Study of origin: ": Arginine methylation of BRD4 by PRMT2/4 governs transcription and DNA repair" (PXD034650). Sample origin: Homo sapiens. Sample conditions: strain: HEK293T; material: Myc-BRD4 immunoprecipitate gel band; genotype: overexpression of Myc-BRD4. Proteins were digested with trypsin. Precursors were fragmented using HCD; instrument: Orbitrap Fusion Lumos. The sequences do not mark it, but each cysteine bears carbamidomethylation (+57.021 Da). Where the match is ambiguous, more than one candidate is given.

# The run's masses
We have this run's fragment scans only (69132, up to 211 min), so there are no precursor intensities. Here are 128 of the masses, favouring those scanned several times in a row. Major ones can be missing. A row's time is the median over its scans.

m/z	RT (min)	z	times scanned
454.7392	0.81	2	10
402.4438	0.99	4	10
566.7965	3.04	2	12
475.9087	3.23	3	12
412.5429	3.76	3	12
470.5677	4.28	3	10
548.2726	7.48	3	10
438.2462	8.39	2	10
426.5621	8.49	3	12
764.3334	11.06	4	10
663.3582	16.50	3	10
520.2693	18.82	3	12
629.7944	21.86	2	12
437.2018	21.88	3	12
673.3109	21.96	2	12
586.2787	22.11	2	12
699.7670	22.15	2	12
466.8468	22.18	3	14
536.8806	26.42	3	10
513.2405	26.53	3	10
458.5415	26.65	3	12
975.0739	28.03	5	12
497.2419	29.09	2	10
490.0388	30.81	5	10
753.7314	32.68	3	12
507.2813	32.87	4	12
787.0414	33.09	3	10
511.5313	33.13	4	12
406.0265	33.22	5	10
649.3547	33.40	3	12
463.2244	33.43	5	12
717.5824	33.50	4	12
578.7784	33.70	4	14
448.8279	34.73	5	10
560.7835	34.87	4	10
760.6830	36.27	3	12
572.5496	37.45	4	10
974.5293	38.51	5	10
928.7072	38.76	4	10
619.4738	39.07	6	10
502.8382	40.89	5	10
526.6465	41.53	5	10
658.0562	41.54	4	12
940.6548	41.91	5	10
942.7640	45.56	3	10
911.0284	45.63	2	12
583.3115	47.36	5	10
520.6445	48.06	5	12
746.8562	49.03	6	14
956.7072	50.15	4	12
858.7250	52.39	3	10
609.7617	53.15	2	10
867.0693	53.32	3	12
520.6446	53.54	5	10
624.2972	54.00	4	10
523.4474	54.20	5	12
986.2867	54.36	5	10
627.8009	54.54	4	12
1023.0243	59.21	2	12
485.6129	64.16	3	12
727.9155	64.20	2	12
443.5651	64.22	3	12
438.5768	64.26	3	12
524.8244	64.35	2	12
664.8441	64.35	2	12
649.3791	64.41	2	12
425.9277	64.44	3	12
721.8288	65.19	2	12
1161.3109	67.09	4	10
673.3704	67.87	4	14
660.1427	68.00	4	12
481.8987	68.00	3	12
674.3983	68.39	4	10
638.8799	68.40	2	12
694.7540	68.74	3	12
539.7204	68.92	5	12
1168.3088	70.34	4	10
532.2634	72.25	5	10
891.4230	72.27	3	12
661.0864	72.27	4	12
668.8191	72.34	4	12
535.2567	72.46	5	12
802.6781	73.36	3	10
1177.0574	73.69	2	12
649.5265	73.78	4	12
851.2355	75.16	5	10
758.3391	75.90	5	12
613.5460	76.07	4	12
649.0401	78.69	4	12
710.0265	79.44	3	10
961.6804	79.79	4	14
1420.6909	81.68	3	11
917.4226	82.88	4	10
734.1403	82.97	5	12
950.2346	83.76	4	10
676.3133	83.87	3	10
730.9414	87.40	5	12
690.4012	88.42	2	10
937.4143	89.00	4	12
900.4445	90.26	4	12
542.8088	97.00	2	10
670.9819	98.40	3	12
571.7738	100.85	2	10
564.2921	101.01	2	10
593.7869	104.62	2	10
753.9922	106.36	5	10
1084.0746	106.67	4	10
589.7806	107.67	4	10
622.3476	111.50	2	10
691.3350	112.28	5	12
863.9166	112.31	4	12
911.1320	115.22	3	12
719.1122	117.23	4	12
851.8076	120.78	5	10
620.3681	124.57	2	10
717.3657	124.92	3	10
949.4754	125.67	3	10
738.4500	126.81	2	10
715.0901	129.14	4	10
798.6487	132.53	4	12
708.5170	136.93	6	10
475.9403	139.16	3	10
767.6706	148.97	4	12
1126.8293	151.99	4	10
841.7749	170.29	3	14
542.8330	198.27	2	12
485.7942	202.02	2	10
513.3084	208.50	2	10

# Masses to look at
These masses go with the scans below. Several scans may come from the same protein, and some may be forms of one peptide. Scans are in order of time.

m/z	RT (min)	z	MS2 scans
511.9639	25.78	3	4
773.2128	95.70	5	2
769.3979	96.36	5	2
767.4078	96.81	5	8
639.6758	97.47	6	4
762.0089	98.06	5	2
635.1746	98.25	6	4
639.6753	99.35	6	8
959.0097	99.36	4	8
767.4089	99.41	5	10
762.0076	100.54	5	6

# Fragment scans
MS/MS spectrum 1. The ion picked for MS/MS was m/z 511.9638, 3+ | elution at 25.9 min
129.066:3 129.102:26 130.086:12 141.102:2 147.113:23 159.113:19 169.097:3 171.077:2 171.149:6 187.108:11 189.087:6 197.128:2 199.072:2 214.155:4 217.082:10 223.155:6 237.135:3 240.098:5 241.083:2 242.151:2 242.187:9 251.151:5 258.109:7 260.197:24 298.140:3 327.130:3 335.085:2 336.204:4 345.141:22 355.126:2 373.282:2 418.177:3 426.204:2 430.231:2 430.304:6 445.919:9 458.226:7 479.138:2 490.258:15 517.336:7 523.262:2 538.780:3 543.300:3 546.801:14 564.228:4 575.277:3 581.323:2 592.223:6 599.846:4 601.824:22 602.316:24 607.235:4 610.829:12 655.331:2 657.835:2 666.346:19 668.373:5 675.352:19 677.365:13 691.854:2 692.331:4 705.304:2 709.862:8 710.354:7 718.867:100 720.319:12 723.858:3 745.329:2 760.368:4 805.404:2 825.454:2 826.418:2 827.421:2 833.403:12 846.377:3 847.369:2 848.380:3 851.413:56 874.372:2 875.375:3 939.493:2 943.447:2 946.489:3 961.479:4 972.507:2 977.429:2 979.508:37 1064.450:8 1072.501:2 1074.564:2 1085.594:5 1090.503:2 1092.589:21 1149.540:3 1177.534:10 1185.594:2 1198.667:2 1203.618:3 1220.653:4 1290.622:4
Best candidate: VVHIIQS[+27.9949]REPSLK [speculative, 20%] or VVHIIQSREPS[+27.9949]LK [speculative, 20%]
Source protein: Bromodomain-containing protein 4 (BRD4, O60885), if the peptide is right
Ion assignments (top candidate): 129.102: y1-H2O, 130.086: y1-NH3, 147.113: y1, 171.149: a2, 242.187: y2-H2O, 260.197: y2, 336.204: b3, 445.919: y11+++, 543.300: y9++, 599.846: y10++, 668.373: y11++, 827.421: y7-NH3, 972.507: y8, 1085.594: y9, 1198.667: y10

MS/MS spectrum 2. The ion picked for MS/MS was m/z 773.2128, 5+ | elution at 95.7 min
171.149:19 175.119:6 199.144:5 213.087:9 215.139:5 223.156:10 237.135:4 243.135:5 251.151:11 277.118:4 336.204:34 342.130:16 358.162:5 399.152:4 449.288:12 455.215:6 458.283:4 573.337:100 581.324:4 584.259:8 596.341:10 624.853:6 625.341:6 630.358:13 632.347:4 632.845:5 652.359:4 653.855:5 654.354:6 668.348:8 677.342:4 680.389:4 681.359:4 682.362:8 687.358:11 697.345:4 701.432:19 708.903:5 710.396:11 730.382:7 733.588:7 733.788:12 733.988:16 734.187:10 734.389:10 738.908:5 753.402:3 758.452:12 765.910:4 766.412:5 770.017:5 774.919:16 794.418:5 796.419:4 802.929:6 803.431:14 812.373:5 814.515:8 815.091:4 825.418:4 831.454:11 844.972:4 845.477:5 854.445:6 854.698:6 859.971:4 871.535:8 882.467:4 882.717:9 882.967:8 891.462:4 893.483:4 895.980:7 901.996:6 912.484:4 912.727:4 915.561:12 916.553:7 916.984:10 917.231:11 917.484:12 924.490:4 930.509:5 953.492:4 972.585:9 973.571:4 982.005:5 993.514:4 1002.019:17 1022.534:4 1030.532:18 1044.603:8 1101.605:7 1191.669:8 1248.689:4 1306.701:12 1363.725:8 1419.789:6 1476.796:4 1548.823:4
Best candidate: unknown

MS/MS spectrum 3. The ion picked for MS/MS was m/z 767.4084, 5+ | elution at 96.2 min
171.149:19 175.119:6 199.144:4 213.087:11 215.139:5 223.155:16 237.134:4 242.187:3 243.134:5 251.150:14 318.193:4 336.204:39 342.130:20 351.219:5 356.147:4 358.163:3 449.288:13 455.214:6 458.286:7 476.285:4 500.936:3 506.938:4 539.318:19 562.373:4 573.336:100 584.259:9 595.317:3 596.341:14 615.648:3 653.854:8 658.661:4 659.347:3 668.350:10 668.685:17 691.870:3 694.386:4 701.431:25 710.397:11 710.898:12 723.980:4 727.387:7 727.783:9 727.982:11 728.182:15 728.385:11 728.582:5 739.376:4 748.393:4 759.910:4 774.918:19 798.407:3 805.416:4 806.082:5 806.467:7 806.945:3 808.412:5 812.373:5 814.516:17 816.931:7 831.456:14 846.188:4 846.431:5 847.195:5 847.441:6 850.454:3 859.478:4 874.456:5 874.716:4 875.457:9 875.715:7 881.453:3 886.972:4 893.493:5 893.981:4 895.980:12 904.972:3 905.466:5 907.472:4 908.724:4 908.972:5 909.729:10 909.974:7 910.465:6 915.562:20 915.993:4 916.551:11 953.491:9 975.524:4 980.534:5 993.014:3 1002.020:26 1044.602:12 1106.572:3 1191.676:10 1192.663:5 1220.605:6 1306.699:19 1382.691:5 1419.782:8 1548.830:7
Best candidate: VVHIIQSREPS[+27.9949]LKNSNPDEIEIDFETLKPSTLR [speculative, 35%] or VVHIIQS[+27.9949]REPSLKNSNPDEIEIDFETLKPSTLR [speculative, 35%] or VVHIIQSREPSLKNS[+27.9949]NPDEIEIDFETLKPSTLR [speculative, 10%]
Source protein: Bromodomain-containing protein 4 (BRD4, O60885)
Ion assignments (top candidate): 171.149: a2, 175.119: y1, 199.144: b2, 213.087: internal-PS[+27.9949], 215.139: internal-TL, 223.155: internal-HI-CO, 237.134: internal-VH, 242.187: internal-LK, 243.134: internal-EI, 251.150: internal-HI, 318.193: b3-H2O, 336.204: b3, 342.130: internal-EPS[+27.9949], 351.219: y6++, 358.163: internal-DEI, 449.288: b4, 455.214: internal-EPS[+27.9949]L, 458.286: y8++, 476.285: y4, 562.373: b5, 573.336: y5, 584.259: internal-PDEIE, 596.341: y10++, 653.854: y11++, 668.350: y17+++, 668.685: y17+++ M+1, 694.386: b12++, 701.431: y6, 710.397: y12++, 710.898: y12++ M+1, 727.783: y31^5, 727.982: y31^5 M+1, 728.182: y31^5 M+2, 728.385: y31^5 M+3, 774.918: y13++, 805.416: b21+++, 806.945: b14-NH3++, 814.516: y7, 831.456: y14++, 850.454: b15-NH3++, 881.453: b23+++, 886.972: y15-H2O++, 895.980: y15++, 915.562: y8, 915.993: b16++, 953.491: y16++, 993.014: y17-H2O++, 1002.020: y17++, 1044.602: y9, 1191.676: y10, 1306.699: y11, 1419.782: y12, 1548.830: y13

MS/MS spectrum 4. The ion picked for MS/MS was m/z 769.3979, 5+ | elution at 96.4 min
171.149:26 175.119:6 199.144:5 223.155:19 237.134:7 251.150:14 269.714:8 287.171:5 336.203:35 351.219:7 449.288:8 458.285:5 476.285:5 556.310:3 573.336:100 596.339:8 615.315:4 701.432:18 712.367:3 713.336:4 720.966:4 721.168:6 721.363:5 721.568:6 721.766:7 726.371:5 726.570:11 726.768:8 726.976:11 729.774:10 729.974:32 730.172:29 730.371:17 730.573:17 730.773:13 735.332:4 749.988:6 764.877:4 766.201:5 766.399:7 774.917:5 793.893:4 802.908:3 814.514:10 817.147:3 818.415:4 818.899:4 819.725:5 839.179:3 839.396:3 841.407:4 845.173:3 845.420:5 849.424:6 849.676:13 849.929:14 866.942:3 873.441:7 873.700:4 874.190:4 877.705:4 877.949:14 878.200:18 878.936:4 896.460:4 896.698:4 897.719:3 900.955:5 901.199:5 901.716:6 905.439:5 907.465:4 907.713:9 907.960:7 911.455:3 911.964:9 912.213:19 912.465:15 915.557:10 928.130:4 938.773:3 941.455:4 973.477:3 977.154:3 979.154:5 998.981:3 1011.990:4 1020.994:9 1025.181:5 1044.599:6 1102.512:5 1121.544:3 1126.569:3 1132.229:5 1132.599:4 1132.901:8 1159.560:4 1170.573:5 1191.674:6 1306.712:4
Best candidate: VVHIIQSREPSLKNSNPDEIEIDFETLKPSTLR and a calcium ion in place of two protons (+37.947 Da), position not fixed by the fragments [tentative, 40%]
Source protein: Bromodomain-containing protein 4 (BRD4, O60885), if the peptide is right
Ion assignments: 171.149: a2, 175.119: y1, 199.144: b2, 287.171: y5++, 336.203: b3, 351.219: y6++, 449.288: b4, 458.285: y8++, 476.285: y4, 556.310: y5-NH3, 573.336: y5, 596.339: y10++, 701.432: y6, 729.774: y31^5, 729.974: y31^5 M+1, 730.172: y31^5 M+2, 730.371: y31^5 M+3, 766.399: y13-NH3++, 774.917: y13++, 814.514: y7, 915.557: y8, 1011.990: y17-H2O++, 1020.994: y17++, 1044.599: y9, 1132.229: y29+++, 1191.674: y10, 1306.712: y11

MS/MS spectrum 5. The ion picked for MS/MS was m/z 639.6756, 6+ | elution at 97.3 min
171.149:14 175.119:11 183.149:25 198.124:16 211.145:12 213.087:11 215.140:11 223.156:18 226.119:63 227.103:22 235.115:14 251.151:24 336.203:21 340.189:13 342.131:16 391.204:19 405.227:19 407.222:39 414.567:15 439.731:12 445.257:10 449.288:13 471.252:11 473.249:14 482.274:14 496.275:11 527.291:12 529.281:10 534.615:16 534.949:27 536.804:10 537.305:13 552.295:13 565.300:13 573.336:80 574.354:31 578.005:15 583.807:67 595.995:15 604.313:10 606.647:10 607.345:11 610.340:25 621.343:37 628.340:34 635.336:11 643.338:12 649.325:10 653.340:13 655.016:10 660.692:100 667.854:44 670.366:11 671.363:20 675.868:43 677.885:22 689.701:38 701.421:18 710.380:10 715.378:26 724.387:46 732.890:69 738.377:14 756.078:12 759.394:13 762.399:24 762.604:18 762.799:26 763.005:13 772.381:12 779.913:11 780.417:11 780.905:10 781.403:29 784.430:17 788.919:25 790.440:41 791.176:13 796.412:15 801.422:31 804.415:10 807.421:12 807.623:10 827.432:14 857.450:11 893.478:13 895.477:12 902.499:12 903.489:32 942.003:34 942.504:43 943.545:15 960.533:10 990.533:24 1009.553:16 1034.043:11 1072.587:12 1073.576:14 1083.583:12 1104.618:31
Best candidate: VVHIIQSREPSLKNSNPDEIEIDFET[+27.9949]LKPSTLR [tentative, 40%]
Source protein: Bromodomain-containing protein 4 (BRD4, O60885), if the peptide is right
Ion assignments: 171.149: a2, 175.119: y1, 336.203: b3, 342.131: internal-PDE, 407.222: y10+++, 449.288: b4, 536.804: y9++, 537.305: y9++ M+1, 573.336: y5, 583.807: y30^6, 610.340: y10++, 667.854: y11++, 701.421: y6, 715.378: b19+++, 724.387: y12++, 779.913: y13-H2O++, 780.417: y13-H2O++ M+1, 788.919: y13++, 893.478: b16-NH3++, 942.003: b17-NH3++, 942.504: b17-NH3++ M+1, 943.545: y8, 1072.587: y9

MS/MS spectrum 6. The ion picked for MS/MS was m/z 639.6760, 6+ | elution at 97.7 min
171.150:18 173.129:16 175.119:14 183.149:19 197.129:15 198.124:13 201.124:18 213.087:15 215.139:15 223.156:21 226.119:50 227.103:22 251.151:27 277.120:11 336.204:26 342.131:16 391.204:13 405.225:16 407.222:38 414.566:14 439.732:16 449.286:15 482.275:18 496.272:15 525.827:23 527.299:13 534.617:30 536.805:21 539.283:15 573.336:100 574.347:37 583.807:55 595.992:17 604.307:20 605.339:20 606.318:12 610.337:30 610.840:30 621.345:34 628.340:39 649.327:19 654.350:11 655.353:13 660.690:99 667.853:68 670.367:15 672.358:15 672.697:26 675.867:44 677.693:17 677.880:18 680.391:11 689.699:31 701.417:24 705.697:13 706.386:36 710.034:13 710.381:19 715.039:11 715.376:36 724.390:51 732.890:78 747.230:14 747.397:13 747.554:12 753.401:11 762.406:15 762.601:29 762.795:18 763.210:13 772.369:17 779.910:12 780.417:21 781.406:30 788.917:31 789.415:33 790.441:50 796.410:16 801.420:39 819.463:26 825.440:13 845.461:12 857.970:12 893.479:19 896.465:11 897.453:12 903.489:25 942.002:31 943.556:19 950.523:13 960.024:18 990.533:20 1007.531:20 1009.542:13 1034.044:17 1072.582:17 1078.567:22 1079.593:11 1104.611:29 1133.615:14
Best candidate: VVHIIQSREPSLKNSNPDEIEIDFET[+27.9949]LKPSTLR [good, 85%]
Source protein: Bromodomain-containing protein 4 (BRD4, O60885)
Ion assignments: 171.150: a2, 175.119: y1, 336.204: b3, 342.131: internal-PDE, 407.222: y10+++, 449.286: b4, 536.805: y9++, 573.336: y5, 583.807: y30^6, 610.337: y10++, 610.840: y10++ M+1, 667.853: y11++, 672.358: b18+++, 672.697: b18+++ M+1, 677.693: y17+++, 680.391: b12++, 701.417: y6, 715.376: b19+++, 724.390: y12++, 779.910: y13-H2O++, 780.417: y13-H2O++ M+1, 788.917: y13++, 789.415: y13++ M+1, 845.461: y14++, 893.479: b16-NH3++, 942.002: b17-NH3++, 943.556: y8, 950.523: b17++, 1072.582: y9

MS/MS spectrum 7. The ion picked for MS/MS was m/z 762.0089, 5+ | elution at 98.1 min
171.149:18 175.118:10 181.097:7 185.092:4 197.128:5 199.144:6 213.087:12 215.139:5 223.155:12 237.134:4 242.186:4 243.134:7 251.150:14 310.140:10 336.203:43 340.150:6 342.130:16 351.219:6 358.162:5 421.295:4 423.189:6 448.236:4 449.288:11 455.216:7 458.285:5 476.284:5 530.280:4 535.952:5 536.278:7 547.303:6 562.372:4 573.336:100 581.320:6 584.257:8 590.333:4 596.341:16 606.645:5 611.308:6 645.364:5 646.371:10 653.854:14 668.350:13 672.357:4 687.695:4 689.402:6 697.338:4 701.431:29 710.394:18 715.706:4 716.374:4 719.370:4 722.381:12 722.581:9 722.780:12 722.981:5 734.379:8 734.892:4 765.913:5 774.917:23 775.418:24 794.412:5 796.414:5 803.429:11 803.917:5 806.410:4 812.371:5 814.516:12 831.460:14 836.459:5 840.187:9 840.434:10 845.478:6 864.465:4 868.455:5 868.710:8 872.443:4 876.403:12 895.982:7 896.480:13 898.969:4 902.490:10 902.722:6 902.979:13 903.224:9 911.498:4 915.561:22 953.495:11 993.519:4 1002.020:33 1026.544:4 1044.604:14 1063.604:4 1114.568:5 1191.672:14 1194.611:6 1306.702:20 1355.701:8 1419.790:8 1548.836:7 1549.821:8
Best candidate: VVHIIQSREPSLKN[+0.9840]SNPDEIEIDFETLKPSTLR [tentative, 40%] or VVHIIQ[+0.9840]SREPSLKNSNPDEIEIDFETLKPSTLR [speculative, 25%] or VVHIIQSREPSLKNSNPDEIEIDFETLKPSTLR as its M+1 isotope [speculative, 15%] or VVHIIQSREPSLKNSN[+0.9840]PDEIEIDFETLKPSTLR [speculative, 10%]
Source protein: Bromodomain-containing protein 4 (BRD4, O60885)
Ion assignments (top candidate): 171.149: a2, 175.118: y1, 185.092: internal-PS, 197.128: internal-TL-H2O, 199.144: b2, 213.087: internal-PD, 215.139: internal-TL, 223.155: internal-HI-CO, 237.134: internal-VH, 242.186: internal-LK, 243.134: internal-EI, 251.150: internal-HI, 336.203: b3, 340.150: internal-DEI-H2O, 342.130: internal-PDE, 351.219: y6++, 358.162: internal-DEI, 421.295: a4, 449.288: b4, 455.216: internal-PDEI, 458.285: y8++, 476.284: y4, 562.372: b5, 573.336: y5, 584.257: internal-PDEIE, 596.341: y10++, 653.854: y11++, 668.350: y17+++, 697.338: internal-PDEIEI, 701.431: y6, 710.394: y12++, 715.706: b19+++, 722.381: y31^5, 722.581: y31^5 M+1, 722.780: y31^5 M+2, 722.981: y31^5 M+3, 765.913: y13-H2O++, 774.917: y13++, 775.418: y13++ M+1, 796.414: b21+++, 814.516: y7, 831.460: y14++, 836.459: b15-H2O++, 872.443: b23+++, 895.982: y15++, 896.480: y15++ M+1, 902.490: b16++, 915.561: y8, 953.495: y16++, 1002.020: y17++, 1044.604: y9, 1191.672: y10, 1306.702: y11, 1419.790: y12, 1548.836: y13

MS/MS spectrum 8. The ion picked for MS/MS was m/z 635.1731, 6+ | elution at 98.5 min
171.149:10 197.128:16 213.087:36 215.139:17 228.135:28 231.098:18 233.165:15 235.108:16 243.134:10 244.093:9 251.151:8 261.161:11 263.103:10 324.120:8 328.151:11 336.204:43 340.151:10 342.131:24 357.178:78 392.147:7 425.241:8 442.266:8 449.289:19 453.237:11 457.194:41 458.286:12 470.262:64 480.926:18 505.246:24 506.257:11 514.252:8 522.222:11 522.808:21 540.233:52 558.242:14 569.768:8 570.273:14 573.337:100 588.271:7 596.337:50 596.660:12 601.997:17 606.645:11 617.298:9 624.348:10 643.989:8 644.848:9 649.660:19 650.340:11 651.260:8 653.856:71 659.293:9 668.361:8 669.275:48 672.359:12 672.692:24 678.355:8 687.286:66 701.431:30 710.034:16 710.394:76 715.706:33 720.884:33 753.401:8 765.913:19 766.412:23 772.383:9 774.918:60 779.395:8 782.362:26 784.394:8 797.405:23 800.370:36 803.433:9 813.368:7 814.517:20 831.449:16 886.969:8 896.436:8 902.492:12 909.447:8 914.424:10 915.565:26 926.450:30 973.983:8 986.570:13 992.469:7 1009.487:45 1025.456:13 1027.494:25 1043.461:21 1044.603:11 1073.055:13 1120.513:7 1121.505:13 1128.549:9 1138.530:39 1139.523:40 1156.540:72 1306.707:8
Best candidate: VVHIIQSREPSLKN[+0.9840]SNPDEIEIDFETLKPSTLR [speculative, 35%] or VVHIIQSREPSLKNSN[+0.9840]PDEIEIDFETLKPSTLR [speculative, 25%] or VVHIIQ[+0.9840]SREPSLKNSNPDEIEIDFETLKPSTLR [speculative, 25%]
Source protein: Bromodomain-containing protein 4 (BRD4, O60885)
Ion assignments (top candidate): 171.149: a2, 324.120: internal-PDE-H2O, 336.204: b3, 342.131: internal-PDE, 392.147: internal-DFE, 442.266: internal-IIQS, 449.289: b4, 458.286: y8++, 522.808: y9++, 573.337: y5, 596.337: y10++, 601.997: b16+++, 644.848: y11-H2O++, 653.856: y11++, 672.692: b18+++, 701.431: y6, 710.394: y12++, 715.706: b19+++, 753.401: b20+++, 765.913: y13-H2O++, 766.412: y13-NH3++, 774.918: y13++, 814.517: y7, 902.492: b16++, 915.565: y8, 1044.603: y9, 1073.055: b19++, 1306.707: y11

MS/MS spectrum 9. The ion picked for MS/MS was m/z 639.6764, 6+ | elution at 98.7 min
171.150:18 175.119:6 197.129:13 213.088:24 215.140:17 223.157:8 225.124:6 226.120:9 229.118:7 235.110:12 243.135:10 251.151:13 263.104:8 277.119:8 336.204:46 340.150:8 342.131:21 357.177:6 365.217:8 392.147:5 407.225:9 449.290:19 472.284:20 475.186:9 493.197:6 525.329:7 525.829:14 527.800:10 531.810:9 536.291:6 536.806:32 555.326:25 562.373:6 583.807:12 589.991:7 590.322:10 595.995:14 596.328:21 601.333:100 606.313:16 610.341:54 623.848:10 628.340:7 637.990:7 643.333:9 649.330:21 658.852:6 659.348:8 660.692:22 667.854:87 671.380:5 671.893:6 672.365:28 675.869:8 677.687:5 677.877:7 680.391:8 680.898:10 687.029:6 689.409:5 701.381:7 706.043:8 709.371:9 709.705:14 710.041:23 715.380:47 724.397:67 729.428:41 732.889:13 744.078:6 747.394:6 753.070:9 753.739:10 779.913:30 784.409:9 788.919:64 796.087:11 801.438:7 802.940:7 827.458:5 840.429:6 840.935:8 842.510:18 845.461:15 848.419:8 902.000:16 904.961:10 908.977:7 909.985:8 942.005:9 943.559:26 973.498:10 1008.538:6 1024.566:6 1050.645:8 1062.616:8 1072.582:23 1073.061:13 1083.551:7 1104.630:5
The same precursor as scan 6. A modification may sit on another residue here, which would move the fragments between the two sites. The peaks in common include that scan's y10++, y10+++, y11++, y12++, y13++, y14++, y17+++ and y30^6.
Best candidate: VVHIIQSREPSLKNSNPDEIEIDFETLKPS[+27.9949]TLR [tentative, 55%] or VVHIIQSREPSLKNSNPDEIEIDFETLKPST[+27.9949]LR [speculative, 35%]
Source protein: Bromodomain-containing protein 4 (BRD4, O60885)
Ion assignments (top candidate): 171.150: a2, 175.119: y1, 197.129: internal-TL-H2O, 213.088: internal-PD, 215.140: internal-TL, 223.157: internal-HI-CO, 225.124: internal-EI-H2O, 229.118: internal-ID, 235.110: internal-DF-CO, 243.135: internal-EI, 251.151: internal-HI, 263.104: internal-DF, 277.119: internal-FE, 336.204: b3, 342.131: internal-PDE, 365.217: y6++, 392.147: internal-DFE, 407.225: y10+++, 449.290: b4, 472.284: y8++, 493.197: internal-DFET, 527.800: y9-H2O++, 531.810: b9++, 536.806: y9++, 562.373: b5, 583.807: y30^6, 601.333: y5, 610.341: y10++, 623.848: b11++, 658.852: y11-H2O++, 659.348: y11-NH3++, 667.854: y11++, 671.380: b12-H2O++, 672.365: b18+++, 677.687: y17+++, 680.391: b12++, 680.898: b12++ M+1, 715.380: b19+++, 724.397: y12++, 729.428: y6, 753.070: b20+++, 779.913: y13-H2O++, 788.919: y13++, 796.087: b21+++, 842.510: y7, 845.461: y14++, 902.000: b16++, 909.985: y15++, 942.005: b17-NH3++, 943.559: y8, 1062.616: b9

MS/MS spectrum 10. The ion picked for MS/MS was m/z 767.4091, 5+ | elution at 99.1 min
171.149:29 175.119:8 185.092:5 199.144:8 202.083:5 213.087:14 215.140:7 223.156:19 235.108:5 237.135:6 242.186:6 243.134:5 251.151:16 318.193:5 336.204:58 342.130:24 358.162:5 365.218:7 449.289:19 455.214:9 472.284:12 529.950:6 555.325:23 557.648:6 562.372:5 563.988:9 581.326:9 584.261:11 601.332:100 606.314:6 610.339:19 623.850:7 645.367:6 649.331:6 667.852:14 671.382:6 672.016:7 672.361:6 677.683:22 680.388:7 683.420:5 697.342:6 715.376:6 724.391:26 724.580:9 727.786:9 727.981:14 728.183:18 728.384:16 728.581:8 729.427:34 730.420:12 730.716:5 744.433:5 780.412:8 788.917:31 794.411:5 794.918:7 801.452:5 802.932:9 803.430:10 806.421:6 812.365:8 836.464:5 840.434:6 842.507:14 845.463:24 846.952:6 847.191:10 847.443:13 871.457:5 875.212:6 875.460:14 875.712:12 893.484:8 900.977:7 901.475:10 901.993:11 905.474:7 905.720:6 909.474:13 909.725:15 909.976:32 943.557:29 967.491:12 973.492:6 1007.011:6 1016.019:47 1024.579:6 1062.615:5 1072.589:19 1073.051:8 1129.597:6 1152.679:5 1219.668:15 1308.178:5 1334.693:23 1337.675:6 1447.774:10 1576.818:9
The same neutral mass as scan 6, in a different charge state. A modification may sit on another residue here, which would move the fragments between the two sites. Shared peaks include scan 6's y8, y9, y10++, y11++, y12++, y13++, y14++ and y17+++.
Best candidate: VVHIIQSREPSLKNSNPDEIEIDFETLKPS[+27.9949]TLR [tentative, 55%] or VVHIIQSREPSLKNSNPDEIEIDFETLKPST[+27.9949]LR [speculative, 35%]
Source protein: Bromodomain-containing protein 4 (BRD4, O60885)
Ion assignments (top candidate): 171.149: a2, 175.119: y1, 185.092: internal-PS, 199.144: b2, 202.083: internal-NS, 213.087: internal-PD, 215.140: internal-TL, 223.156: internal-HI-CO, 237.135: internal-VH, 242.186: internal-LK, 243.134: internal-EI, 251.151: internal-HI, 318.193: b3-H2O, 336.204: b3, 342.130: internal-PDE, 358.162: internal-DEI, 365.218: y6++, 449.289: b4, 455.214: internal-PDEI, 472.284: y8++, 562.372: b5, 584.261: internal-PDEIE, 601.332: y5, 610.339: y10++, 623.850: b11++, 667.852: y11++, 671.382: b12-H2O++, 672.361: b18+++, 677.683: y17+++, 680.388: b12++, 697.342: internal-PDEIEI, 715.376: b19+++, 724.391: y12++, 727.786: y31^5, 727.981: y31^5 M+1, 728.183: y31^5 M+2, 728.384: y31^5 M+3, 729.427: y6, 744.433: b13++, 780.412: y13-NH3++, 788.917: y13++, 801.452: b14++, 836.464: b15-NH3++, 842.507: y7, 845.463: y14++, 893.484: b16-NH3++, 900.977: y15-H2O++, 901.475: y15-NH3++, 901.993: b16++, 909.976: y15++, 943.557: y8, 967.491: y16++, 1007.011: y17-H2O++, 1016.019: y17++, 1062.615: b9, 1072.589: y9, 1073.051: y18++, 1219.668: y10, 1334.693: y11, 1337.675: y23++, 1447.774: y12, 1576.818: y13

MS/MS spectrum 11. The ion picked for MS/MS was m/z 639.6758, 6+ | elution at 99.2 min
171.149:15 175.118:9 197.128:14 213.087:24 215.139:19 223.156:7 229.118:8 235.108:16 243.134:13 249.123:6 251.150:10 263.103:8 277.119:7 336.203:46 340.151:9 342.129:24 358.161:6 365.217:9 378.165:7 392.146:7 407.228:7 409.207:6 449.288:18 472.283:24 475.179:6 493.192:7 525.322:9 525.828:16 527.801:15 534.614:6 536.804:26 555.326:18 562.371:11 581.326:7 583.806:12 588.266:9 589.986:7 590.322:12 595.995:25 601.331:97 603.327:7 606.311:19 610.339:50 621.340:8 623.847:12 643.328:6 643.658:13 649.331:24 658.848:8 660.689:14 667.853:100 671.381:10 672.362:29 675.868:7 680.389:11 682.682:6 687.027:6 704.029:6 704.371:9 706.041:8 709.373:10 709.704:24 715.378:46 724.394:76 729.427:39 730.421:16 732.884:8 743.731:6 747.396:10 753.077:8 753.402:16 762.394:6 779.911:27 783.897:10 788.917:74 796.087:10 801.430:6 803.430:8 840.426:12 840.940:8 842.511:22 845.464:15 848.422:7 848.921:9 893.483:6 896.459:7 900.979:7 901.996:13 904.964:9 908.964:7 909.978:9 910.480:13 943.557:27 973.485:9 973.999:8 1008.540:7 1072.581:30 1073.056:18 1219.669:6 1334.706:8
Same precursor as scan 6, but 2 min later. A modification may sit on another residue here, which would move the fragments between the two sites. The peaks in common include scan 6's y9++, y10++, y10+++, y11++, y12++, y13++, y14++ and y30^6.
Best candidate: VVHIIQSREPSLKNSNPDEIEIDFETLKPS[+27.9949]TLR [tentative, 55%] or VVHIIQSREPSLKNSNPDEIEIDFETLKPST[+27.9949]LR [speculative, 35%]
Source protein: Bromodomain-containing protein 4 (BRD4, O60885)
Ion assignments (top candidate): 171.149: a2, 175.118: y1, 197.128: internal-TL-H2O, 213.087: internal-PD, 215.139: internal-TL, 223.156: internal-HI-CO, 229.118: internal-ID, 235.108: internal-DF-CO, 243.134: internal-EI, 249.123: internal-FE-CO, 251.150: internal-HI, 263.103: internal-DF, 277.119: internal-FE, 336.203: b3, 340.151: internal-DEI-H2O, 342.129: internal-PDE, 358.161: internal-DEI, 365.217: y6++, 378.165: internal-FET, 392.146: internal-DFE, 407.228: y10+++, 449.288: b4, 472.283: y8++, 493.192: internal-DFET, 527.801: y9-H2O++, 536.804: y9++, 562.371: b5, 583.806: y30^6, 601.331: y5, 610.339: y10++, 623.847: b11++, 658.848: y11-H2O++, 667.853: y11++, 671.381: b12-H2O++, 672.362: b18+++, 680.389: b12++, 715.378: b19+++, 724.394: y12++, 729.427: y6, 753.077: b20+++, 779.911: y13-H2O++, 788.917: y13++, 796.087: b21+++, 842.511: y7, 845.464: y14++, 893.483: b16-NH3++, 900.979: y15-H2O++, 901.996: b16++, 909.978: y15++, 910.480: y15++ M+1, 943.557: y8, 1219.669: y10, 1334.706: y11

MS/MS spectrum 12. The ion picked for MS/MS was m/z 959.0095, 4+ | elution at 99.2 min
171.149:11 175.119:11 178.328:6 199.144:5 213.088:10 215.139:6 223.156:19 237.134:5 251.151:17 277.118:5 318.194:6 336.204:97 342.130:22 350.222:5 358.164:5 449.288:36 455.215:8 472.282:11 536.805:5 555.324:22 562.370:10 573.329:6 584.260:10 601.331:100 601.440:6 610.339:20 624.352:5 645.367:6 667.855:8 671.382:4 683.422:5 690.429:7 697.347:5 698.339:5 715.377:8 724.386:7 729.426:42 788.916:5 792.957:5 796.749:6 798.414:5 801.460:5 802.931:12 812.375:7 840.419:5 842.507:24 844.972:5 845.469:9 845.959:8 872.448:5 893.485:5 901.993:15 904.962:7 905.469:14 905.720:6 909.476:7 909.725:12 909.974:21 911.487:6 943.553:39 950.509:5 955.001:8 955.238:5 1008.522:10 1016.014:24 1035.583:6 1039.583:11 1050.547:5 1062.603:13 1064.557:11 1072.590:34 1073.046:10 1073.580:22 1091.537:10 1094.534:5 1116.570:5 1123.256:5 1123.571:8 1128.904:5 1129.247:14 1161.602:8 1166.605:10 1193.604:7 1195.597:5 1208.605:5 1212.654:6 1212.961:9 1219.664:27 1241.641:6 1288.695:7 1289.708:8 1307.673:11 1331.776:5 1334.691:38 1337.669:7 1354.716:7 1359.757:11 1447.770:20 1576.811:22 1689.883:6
Same neutral mass as scan 6, in a different charge state, but 2 min later. A modification may sit on another residue here, which would move the fragments between the two sites. Recurring here: that scan's y8, y9, y9++, y10++, y11++, y12++, y13++ and y14++.
Best candidate: VVHIIQSREPSLKNSNPDEIEIDFETLKPS[+27.9949]TLR [tentative, 55%] or VVHIIQSREPSLKNSNPDEIEIDFETLKPST[+27.9949]LR [speculative, 35%]
Source protein: Bromodomain-containing protein 4 (BRD4, O60885)
Ion assignments (top candidate): 171.149: a2, 175.119: y1, 199.144: b2, 213.088: internal-PD, 215.139: internal-TL, 223.156: internal-HI-CO, 237.134: internal-VH, 251.151: internal-HI, 277.118: internal-FE, 318.194: b3-H2O, 336.204: b3, 342.130: internal-PDE, 449.288: b4, 455.215: internal-PDEI, 472.282: y8++, 536.805: y9++, 562.370: b5, 601.331: y5, 610.339: y10++, 667.855: y11++, 671.382: b12-H2O++, 690.429: b6, 715.377: b19+++, 724.386: y12++, 729.426: y6, 788.916: y13++, 792.957: b14-NH3++, 801.460: b14++, 842.507: y7, 844.972: b15++, 845.469: y14++, 893.485: b16-NH3++, 901.993: b16++, 909.476: y31++++, 909.725: y31++++ M+1, 909.974: y15++, 943.553: y8, 950.509: b17++, 1016.014: y17++, 1062.603: b9, 1072.590: y9, 1073.046: y18++, 1116.570: y19++, 1128.904: y29+++, 1129.247: y29+++ M+1, 1166.605: y30+++, 1193.604: b21++, 1219.664: y10, 1241.641: b22-NH3++, 1307.673: b23++, 1331.776: a12, 1334.691: y11, 1337.669: y23++, 1359.757: b12, 1447.770: y12, 1576.811: y13, 1689.883: y14

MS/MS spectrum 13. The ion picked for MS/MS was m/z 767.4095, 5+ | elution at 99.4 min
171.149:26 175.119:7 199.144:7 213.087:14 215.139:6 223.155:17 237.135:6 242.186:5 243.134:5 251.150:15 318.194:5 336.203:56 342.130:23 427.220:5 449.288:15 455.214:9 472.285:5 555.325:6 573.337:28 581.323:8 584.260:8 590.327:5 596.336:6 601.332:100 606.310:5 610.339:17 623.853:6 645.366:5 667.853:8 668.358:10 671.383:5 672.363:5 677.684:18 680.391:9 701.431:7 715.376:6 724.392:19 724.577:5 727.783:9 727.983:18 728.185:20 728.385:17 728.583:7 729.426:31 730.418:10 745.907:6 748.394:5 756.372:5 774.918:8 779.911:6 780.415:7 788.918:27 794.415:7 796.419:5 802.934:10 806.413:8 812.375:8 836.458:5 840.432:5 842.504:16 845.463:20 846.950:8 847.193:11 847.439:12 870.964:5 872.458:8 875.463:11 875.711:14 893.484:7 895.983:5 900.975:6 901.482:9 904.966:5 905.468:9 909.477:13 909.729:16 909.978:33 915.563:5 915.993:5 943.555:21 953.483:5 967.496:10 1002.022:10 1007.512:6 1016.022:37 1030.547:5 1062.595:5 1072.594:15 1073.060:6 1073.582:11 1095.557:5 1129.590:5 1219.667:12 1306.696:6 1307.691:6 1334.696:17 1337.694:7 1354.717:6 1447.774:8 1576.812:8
Same neutral mass as scan 6, in a different charge state, but 2 min later. A modification may sit on another residue here, which would move the fragments between the two sites. Recurring here: that scan's y8, y9, y10++, y11++, y12++, y13++, y14++ and y17+++.
Best candidate: VVHIIQSREPSLKNSNPDEIEIDFETLKPS[+27.9949]TLR [tentative, 50%] or VVHIIQSREPSLKNSNPDEIEIDFETLKPST[+27.9949]LR [speculative, 30%]
Source protein: Bromodomain-containing protein 4 (BRD4, O60885), if the peptide is right
Ion assignments (top candidate): 171.149: a2, 175.119: y1, 199.144: b2, 213.087: internal-PD, 215.139: internal-TL, 223.155: internal-HI-CO, 237.135: internal-VH, 242.186: internal-LK, 243.134: internal-EI, 251.150: internal-HI, 318.194: b3-H2O, 336.203: b3, 342.130: internal-PDE, 427.220: internal-EPSL, 449.288: b4, 455.214: internal-PDEI, 472.285: y8++, 584.260: internal-PDEIE, 601.332: y5, 610.339: y10++, 623.853: b11++, 667.853: y11++, 668.358: y11++ M+1, 671.383: b12-H2O++, 672.363: b18+++, 677.684: y17+++, 680.391: b12++, 715.376: b19+++, 724.392: y12++, 727.783: y31^5, 727.983: y31^5 M+1, 728.185: y31^5 M+2, 728.385: y31^5 M+3, 729.426: y6, 779.911: y13-H2O++, 780.415: y13-NH3++, 788.918: y13++, 836.458: b15-NH3++, 842.504: y7, 845.463: y14++, 893.484: b16-NH3++, 900.975: y15-H2O++, 901.482: y15-NH3++, 909.978: y15++, 915.563: b8-H2O, 943.555: y8, 967.496: y16++, 1007.512: y17-NH3++, 1016.022: y17++, 1062.595: b9, 1072.594: y9, 1073.060: y18++, 1219.667: y10, 1307.691: b23++, 1334.696: y11, 1337.694: y23++, 1447.774: y12, 1576.812: y13

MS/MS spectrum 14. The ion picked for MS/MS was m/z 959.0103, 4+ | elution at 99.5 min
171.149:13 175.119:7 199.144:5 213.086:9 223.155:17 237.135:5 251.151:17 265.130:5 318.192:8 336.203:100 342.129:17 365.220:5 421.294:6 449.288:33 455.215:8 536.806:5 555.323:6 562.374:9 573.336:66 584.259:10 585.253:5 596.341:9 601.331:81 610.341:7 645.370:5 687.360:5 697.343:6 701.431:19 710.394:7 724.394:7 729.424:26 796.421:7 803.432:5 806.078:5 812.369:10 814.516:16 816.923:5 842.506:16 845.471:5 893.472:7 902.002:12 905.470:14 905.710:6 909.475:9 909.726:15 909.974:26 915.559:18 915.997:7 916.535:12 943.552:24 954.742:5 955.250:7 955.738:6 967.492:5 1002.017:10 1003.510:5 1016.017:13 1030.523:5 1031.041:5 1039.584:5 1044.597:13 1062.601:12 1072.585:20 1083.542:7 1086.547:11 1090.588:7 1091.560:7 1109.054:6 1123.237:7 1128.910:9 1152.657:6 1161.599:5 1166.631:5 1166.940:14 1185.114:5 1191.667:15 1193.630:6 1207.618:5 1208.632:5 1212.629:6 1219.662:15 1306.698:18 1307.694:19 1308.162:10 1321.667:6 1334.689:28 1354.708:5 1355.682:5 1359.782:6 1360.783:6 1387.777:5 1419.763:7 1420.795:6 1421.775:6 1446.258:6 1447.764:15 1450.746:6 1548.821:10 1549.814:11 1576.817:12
Best candidate: VVHIIQSREPSLKNSNPDEIEIDFET[+27.9949]LKPSTLR [speculative, 35%] or VVHIIQSREPSLKNSNPDEIEIDFETLKPS[+27.9949]TLR [speculative, 10%] or VVHIIQSREPSLKNSNPDEIEIDFETLKPST[+27.9949]LR [speculative, 5%] or VVHIIQSREPS[+27.9949]LKNSNPDEIEIDFETLKPSTLR [speculative, 5%]
Source protein: Bromodomain-containing protein 4 (BRD4, O60885), if the peptide is right
Ion assignments (top candidate): 171.149: a2, 175.119: y1, 199.144: b2, 213.086: internal-PD, 223.155: internal-HI-CO, 237.135: internal-VH, 251.151: internal-HI, 318.192: b3-H2O, 336.203: b3, 342.129: internal-PDE, 421.294: a4, 449.288: b4, 455.215: internal-PDEI, 536.806: y9++, 555.323: y5-H2O, 562.374: b5, 573.336: y5, 584.259: internal-PDEIE, 601.331: y10-H2O++, 610.341: y10++, 697.343: internal-PDEIEI, 701.431: y6, 724.394: y12++, 814.516: y7, 845.471: y14++, 893.472: b16-NH3++, 902.002: b16++, 909.475: y31++++, 909.726: y31++++ M+1, 909.974: y15++, 915.559: b8-H2O, 916.535: b8-NH3, 943.552: y8, 954.742: parent-NH3++++, 967.492: y16++, 1016.017: y17++, 1044.597: b9-H2O, 1062.601: b9, 1072.585: y9, 1128.910: y29+++, 1166.631: y30+++, 1185.114: b21-NH3++, 1193.630: b21++, 1219.662: y10, 1307.694: b23++, 1334.689: y11, 1359.782: b12, 1360.783: b12 M+1, 1447.764: y12, 1450.746: y25++, 1576.817: y13

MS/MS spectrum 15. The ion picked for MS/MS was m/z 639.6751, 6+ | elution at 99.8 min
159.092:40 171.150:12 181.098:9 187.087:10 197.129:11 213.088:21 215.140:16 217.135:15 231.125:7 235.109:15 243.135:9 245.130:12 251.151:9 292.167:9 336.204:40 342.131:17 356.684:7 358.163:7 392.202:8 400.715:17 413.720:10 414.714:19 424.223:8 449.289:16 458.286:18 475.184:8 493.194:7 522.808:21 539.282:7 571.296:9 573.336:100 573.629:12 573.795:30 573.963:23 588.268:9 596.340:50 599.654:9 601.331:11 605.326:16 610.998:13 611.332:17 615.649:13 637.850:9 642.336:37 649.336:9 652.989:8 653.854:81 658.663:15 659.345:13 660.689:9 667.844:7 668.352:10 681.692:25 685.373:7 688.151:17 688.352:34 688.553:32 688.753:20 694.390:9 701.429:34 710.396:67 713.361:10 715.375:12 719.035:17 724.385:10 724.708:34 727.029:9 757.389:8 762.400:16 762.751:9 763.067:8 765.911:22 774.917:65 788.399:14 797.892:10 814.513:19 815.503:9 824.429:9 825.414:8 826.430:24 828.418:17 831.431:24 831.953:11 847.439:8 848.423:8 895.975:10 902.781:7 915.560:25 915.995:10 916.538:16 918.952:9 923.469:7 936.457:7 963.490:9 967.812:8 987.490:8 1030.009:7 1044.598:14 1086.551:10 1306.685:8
Best candidate: VVHIIQSREPS[+27.9949]LKNSNPDEIEIDFETLKPSTLR [tentative, 45%] or VVHIIQS[+27.9949]REPSLKNSNPDEIEIDFETLKPSTLR [tentative, 40%]
Source protein: Bromodomain-containing protein 4 (BRD4, O60885)
Ion assignments (top candidate): 171.150: a2, 197.129: internal-TL-H2O, 213.088: internal-PS[+27.9949], 215.140: internal-TL, 243.135: internal-EI, 251.151: internal-HI, 336.204: b3, 342.131: internal-EPS[+27.9949], 358.163: internal-DEI, 449.289: b4, 458.286: y8++, 493.194: internal-DFET, 522.808: y9++, 573.336: y5, 596.340: y10++, 610.998: b16+++, 611.332: b16+++ M+1, 637.850: b11++, 653.854: y11++, 668.352: y17+++, 681.692: b18+++, 685.373: b12-H2O++, 694.390: b12++, 701.429: y6, 710.396: y12++, 724.708: b19+++, 762.400: b20+++, 765.911: y13-H2O++, 774.917: y13++, 814.513: y7, 895.975: y15++, 915.560: y8, 915.995: b16++, 916.538: b8-NH3, 1044.598: y9, 1086.551: b19++, 1306.685: y11

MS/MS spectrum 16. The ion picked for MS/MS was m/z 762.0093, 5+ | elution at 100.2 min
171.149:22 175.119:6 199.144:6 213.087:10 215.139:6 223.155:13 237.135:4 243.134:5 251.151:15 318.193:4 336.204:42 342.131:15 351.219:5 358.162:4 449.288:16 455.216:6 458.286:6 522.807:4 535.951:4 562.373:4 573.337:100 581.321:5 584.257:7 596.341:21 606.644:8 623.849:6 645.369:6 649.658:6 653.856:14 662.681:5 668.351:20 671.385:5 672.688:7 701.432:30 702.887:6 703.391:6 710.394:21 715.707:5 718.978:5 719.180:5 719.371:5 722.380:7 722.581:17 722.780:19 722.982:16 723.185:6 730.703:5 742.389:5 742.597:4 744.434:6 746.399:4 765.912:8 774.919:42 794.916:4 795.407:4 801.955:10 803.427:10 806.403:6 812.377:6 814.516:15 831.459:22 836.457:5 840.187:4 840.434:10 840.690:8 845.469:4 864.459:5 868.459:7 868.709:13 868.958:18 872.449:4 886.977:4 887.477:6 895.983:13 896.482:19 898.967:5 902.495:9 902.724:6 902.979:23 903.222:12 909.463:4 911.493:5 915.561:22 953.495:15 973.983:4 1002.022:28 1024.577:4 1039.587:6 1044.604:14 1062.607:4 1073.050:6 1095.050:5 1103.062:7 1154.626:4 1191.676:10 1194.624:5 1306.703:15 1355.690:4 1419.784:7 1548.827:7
Against scan 6, this peptide measures about 27.00 Da lighter. Recurring here: that scan's b3, b4, y1, y5 and y6.
Best candidate: VVHIIQSREPSLKN[+0.9840]SNPDEIEIDFETLKPSTLR [good, 95%]
Source protein: Bromodomain-containing protein 4 (BRD4, O60885)
Ion assignments: 171.149: a2, 175.119: y1, 199.144: b2, 213.087: internal-PD, 215.139: internal-TL, 223.155: internal-HI-CO, 237.135: internal-VH, 243.134: internal-EI, 251.151: internal-HI, 318.193: b3-H2O, 336.204: b3, 342.131: internal-PDE, 351.219: y6++, 358.162: internal-DEI, 449.288: b4, 455.216: internal-PDEI, 458.286: y8++, 522.807: y9++, 562.373: b5, 573.337: y5, 584.257: internal-PDEIE, 596.341: y10++, 623.849: b11++, 653.856: y11++, 668.351: y17+++, 671.385: b12-H2O++, 672.688: b18+++, 701.432: y6, 710.394: y12++, 715.707: b19+++, 722.380: y31^5, 722.581: y31^5 M+1, 722.780: y31^5 M+2, 722.982: y31^5 M+3, 744.434: b13++, 765.912: y13-H2O++, 774.919: y13++, 801.955: b14++, 814.516: y7, 831.459: y14++, 836.457: b15-H2O++, 845.469: b15++, 872.449: b23+++, 886.977: y15-H2O++, 887.477: y15-H2O++ M+1, 895.983: y15++, 896.482: y15++ M+1, 902.495: b16++, 915.561: y8, 953.495: y16++, 1002.022: y17++, 1044.604: y9, 1062.607: b9, 1073.050: b19++, 1191.676: y10, 1306.703: y11, 1419.784: y12, 1548.827: y13

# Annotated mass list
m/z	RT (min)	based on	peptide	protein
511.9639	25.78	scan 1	VVHIIQS[+27.9949]REPSLK (only a guess)	BRD4, if the peptide is right
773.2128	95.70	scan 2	not assigned	-
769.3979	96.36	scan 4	VVHIIQSREPSLKNSNPDEIEIDFETLKPSTLR with a calcium ion in place of two protons (+37.947 Da) (unlocalised) (only a guess)	BRD4, if the peptide is right
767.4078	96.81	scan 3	VVHIIQSREPS[+27.9949]LKNSNPDEIEIDFETLKPSTLR (site uncertain)	BRD4
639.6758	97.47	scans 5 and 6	VVHIIQSREPSLKNSNPDEIEIDFET[+27.9949]LKPSTLR	BRD4
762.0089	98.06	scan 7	VVHIIQSREPSLKN[+0.9840]SNPDEIEIDFETLKPSTLR (modification uncertain)	BRD4
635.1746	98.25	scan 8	VVHIIQSREPSLKN[+0.9840]SNPDEIEIDFETLKPSTLR (site uncertain)	BRD4
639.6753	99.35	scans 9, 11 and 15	VVHIIQSREPSLKNSNPDEIEIDFETLKPS[+27.9949]TLR (site uncertain)	BRD4
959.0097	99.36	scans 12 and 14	VVHIIQSREPSLKNSNPDEIEIDFETLKPS[+27.9949]TLR (site uncertain)	BRD4
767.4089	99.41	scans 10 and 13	VVHIIQSREPSLKNSNPDEIEIDFETLKPS[+27.9949]TLR (site uncertain)	BRD4
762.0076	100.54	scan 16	VVHIIQSREPSLKN[+0.9840]SNPDEIEIDFETLKPSTLR	BRD4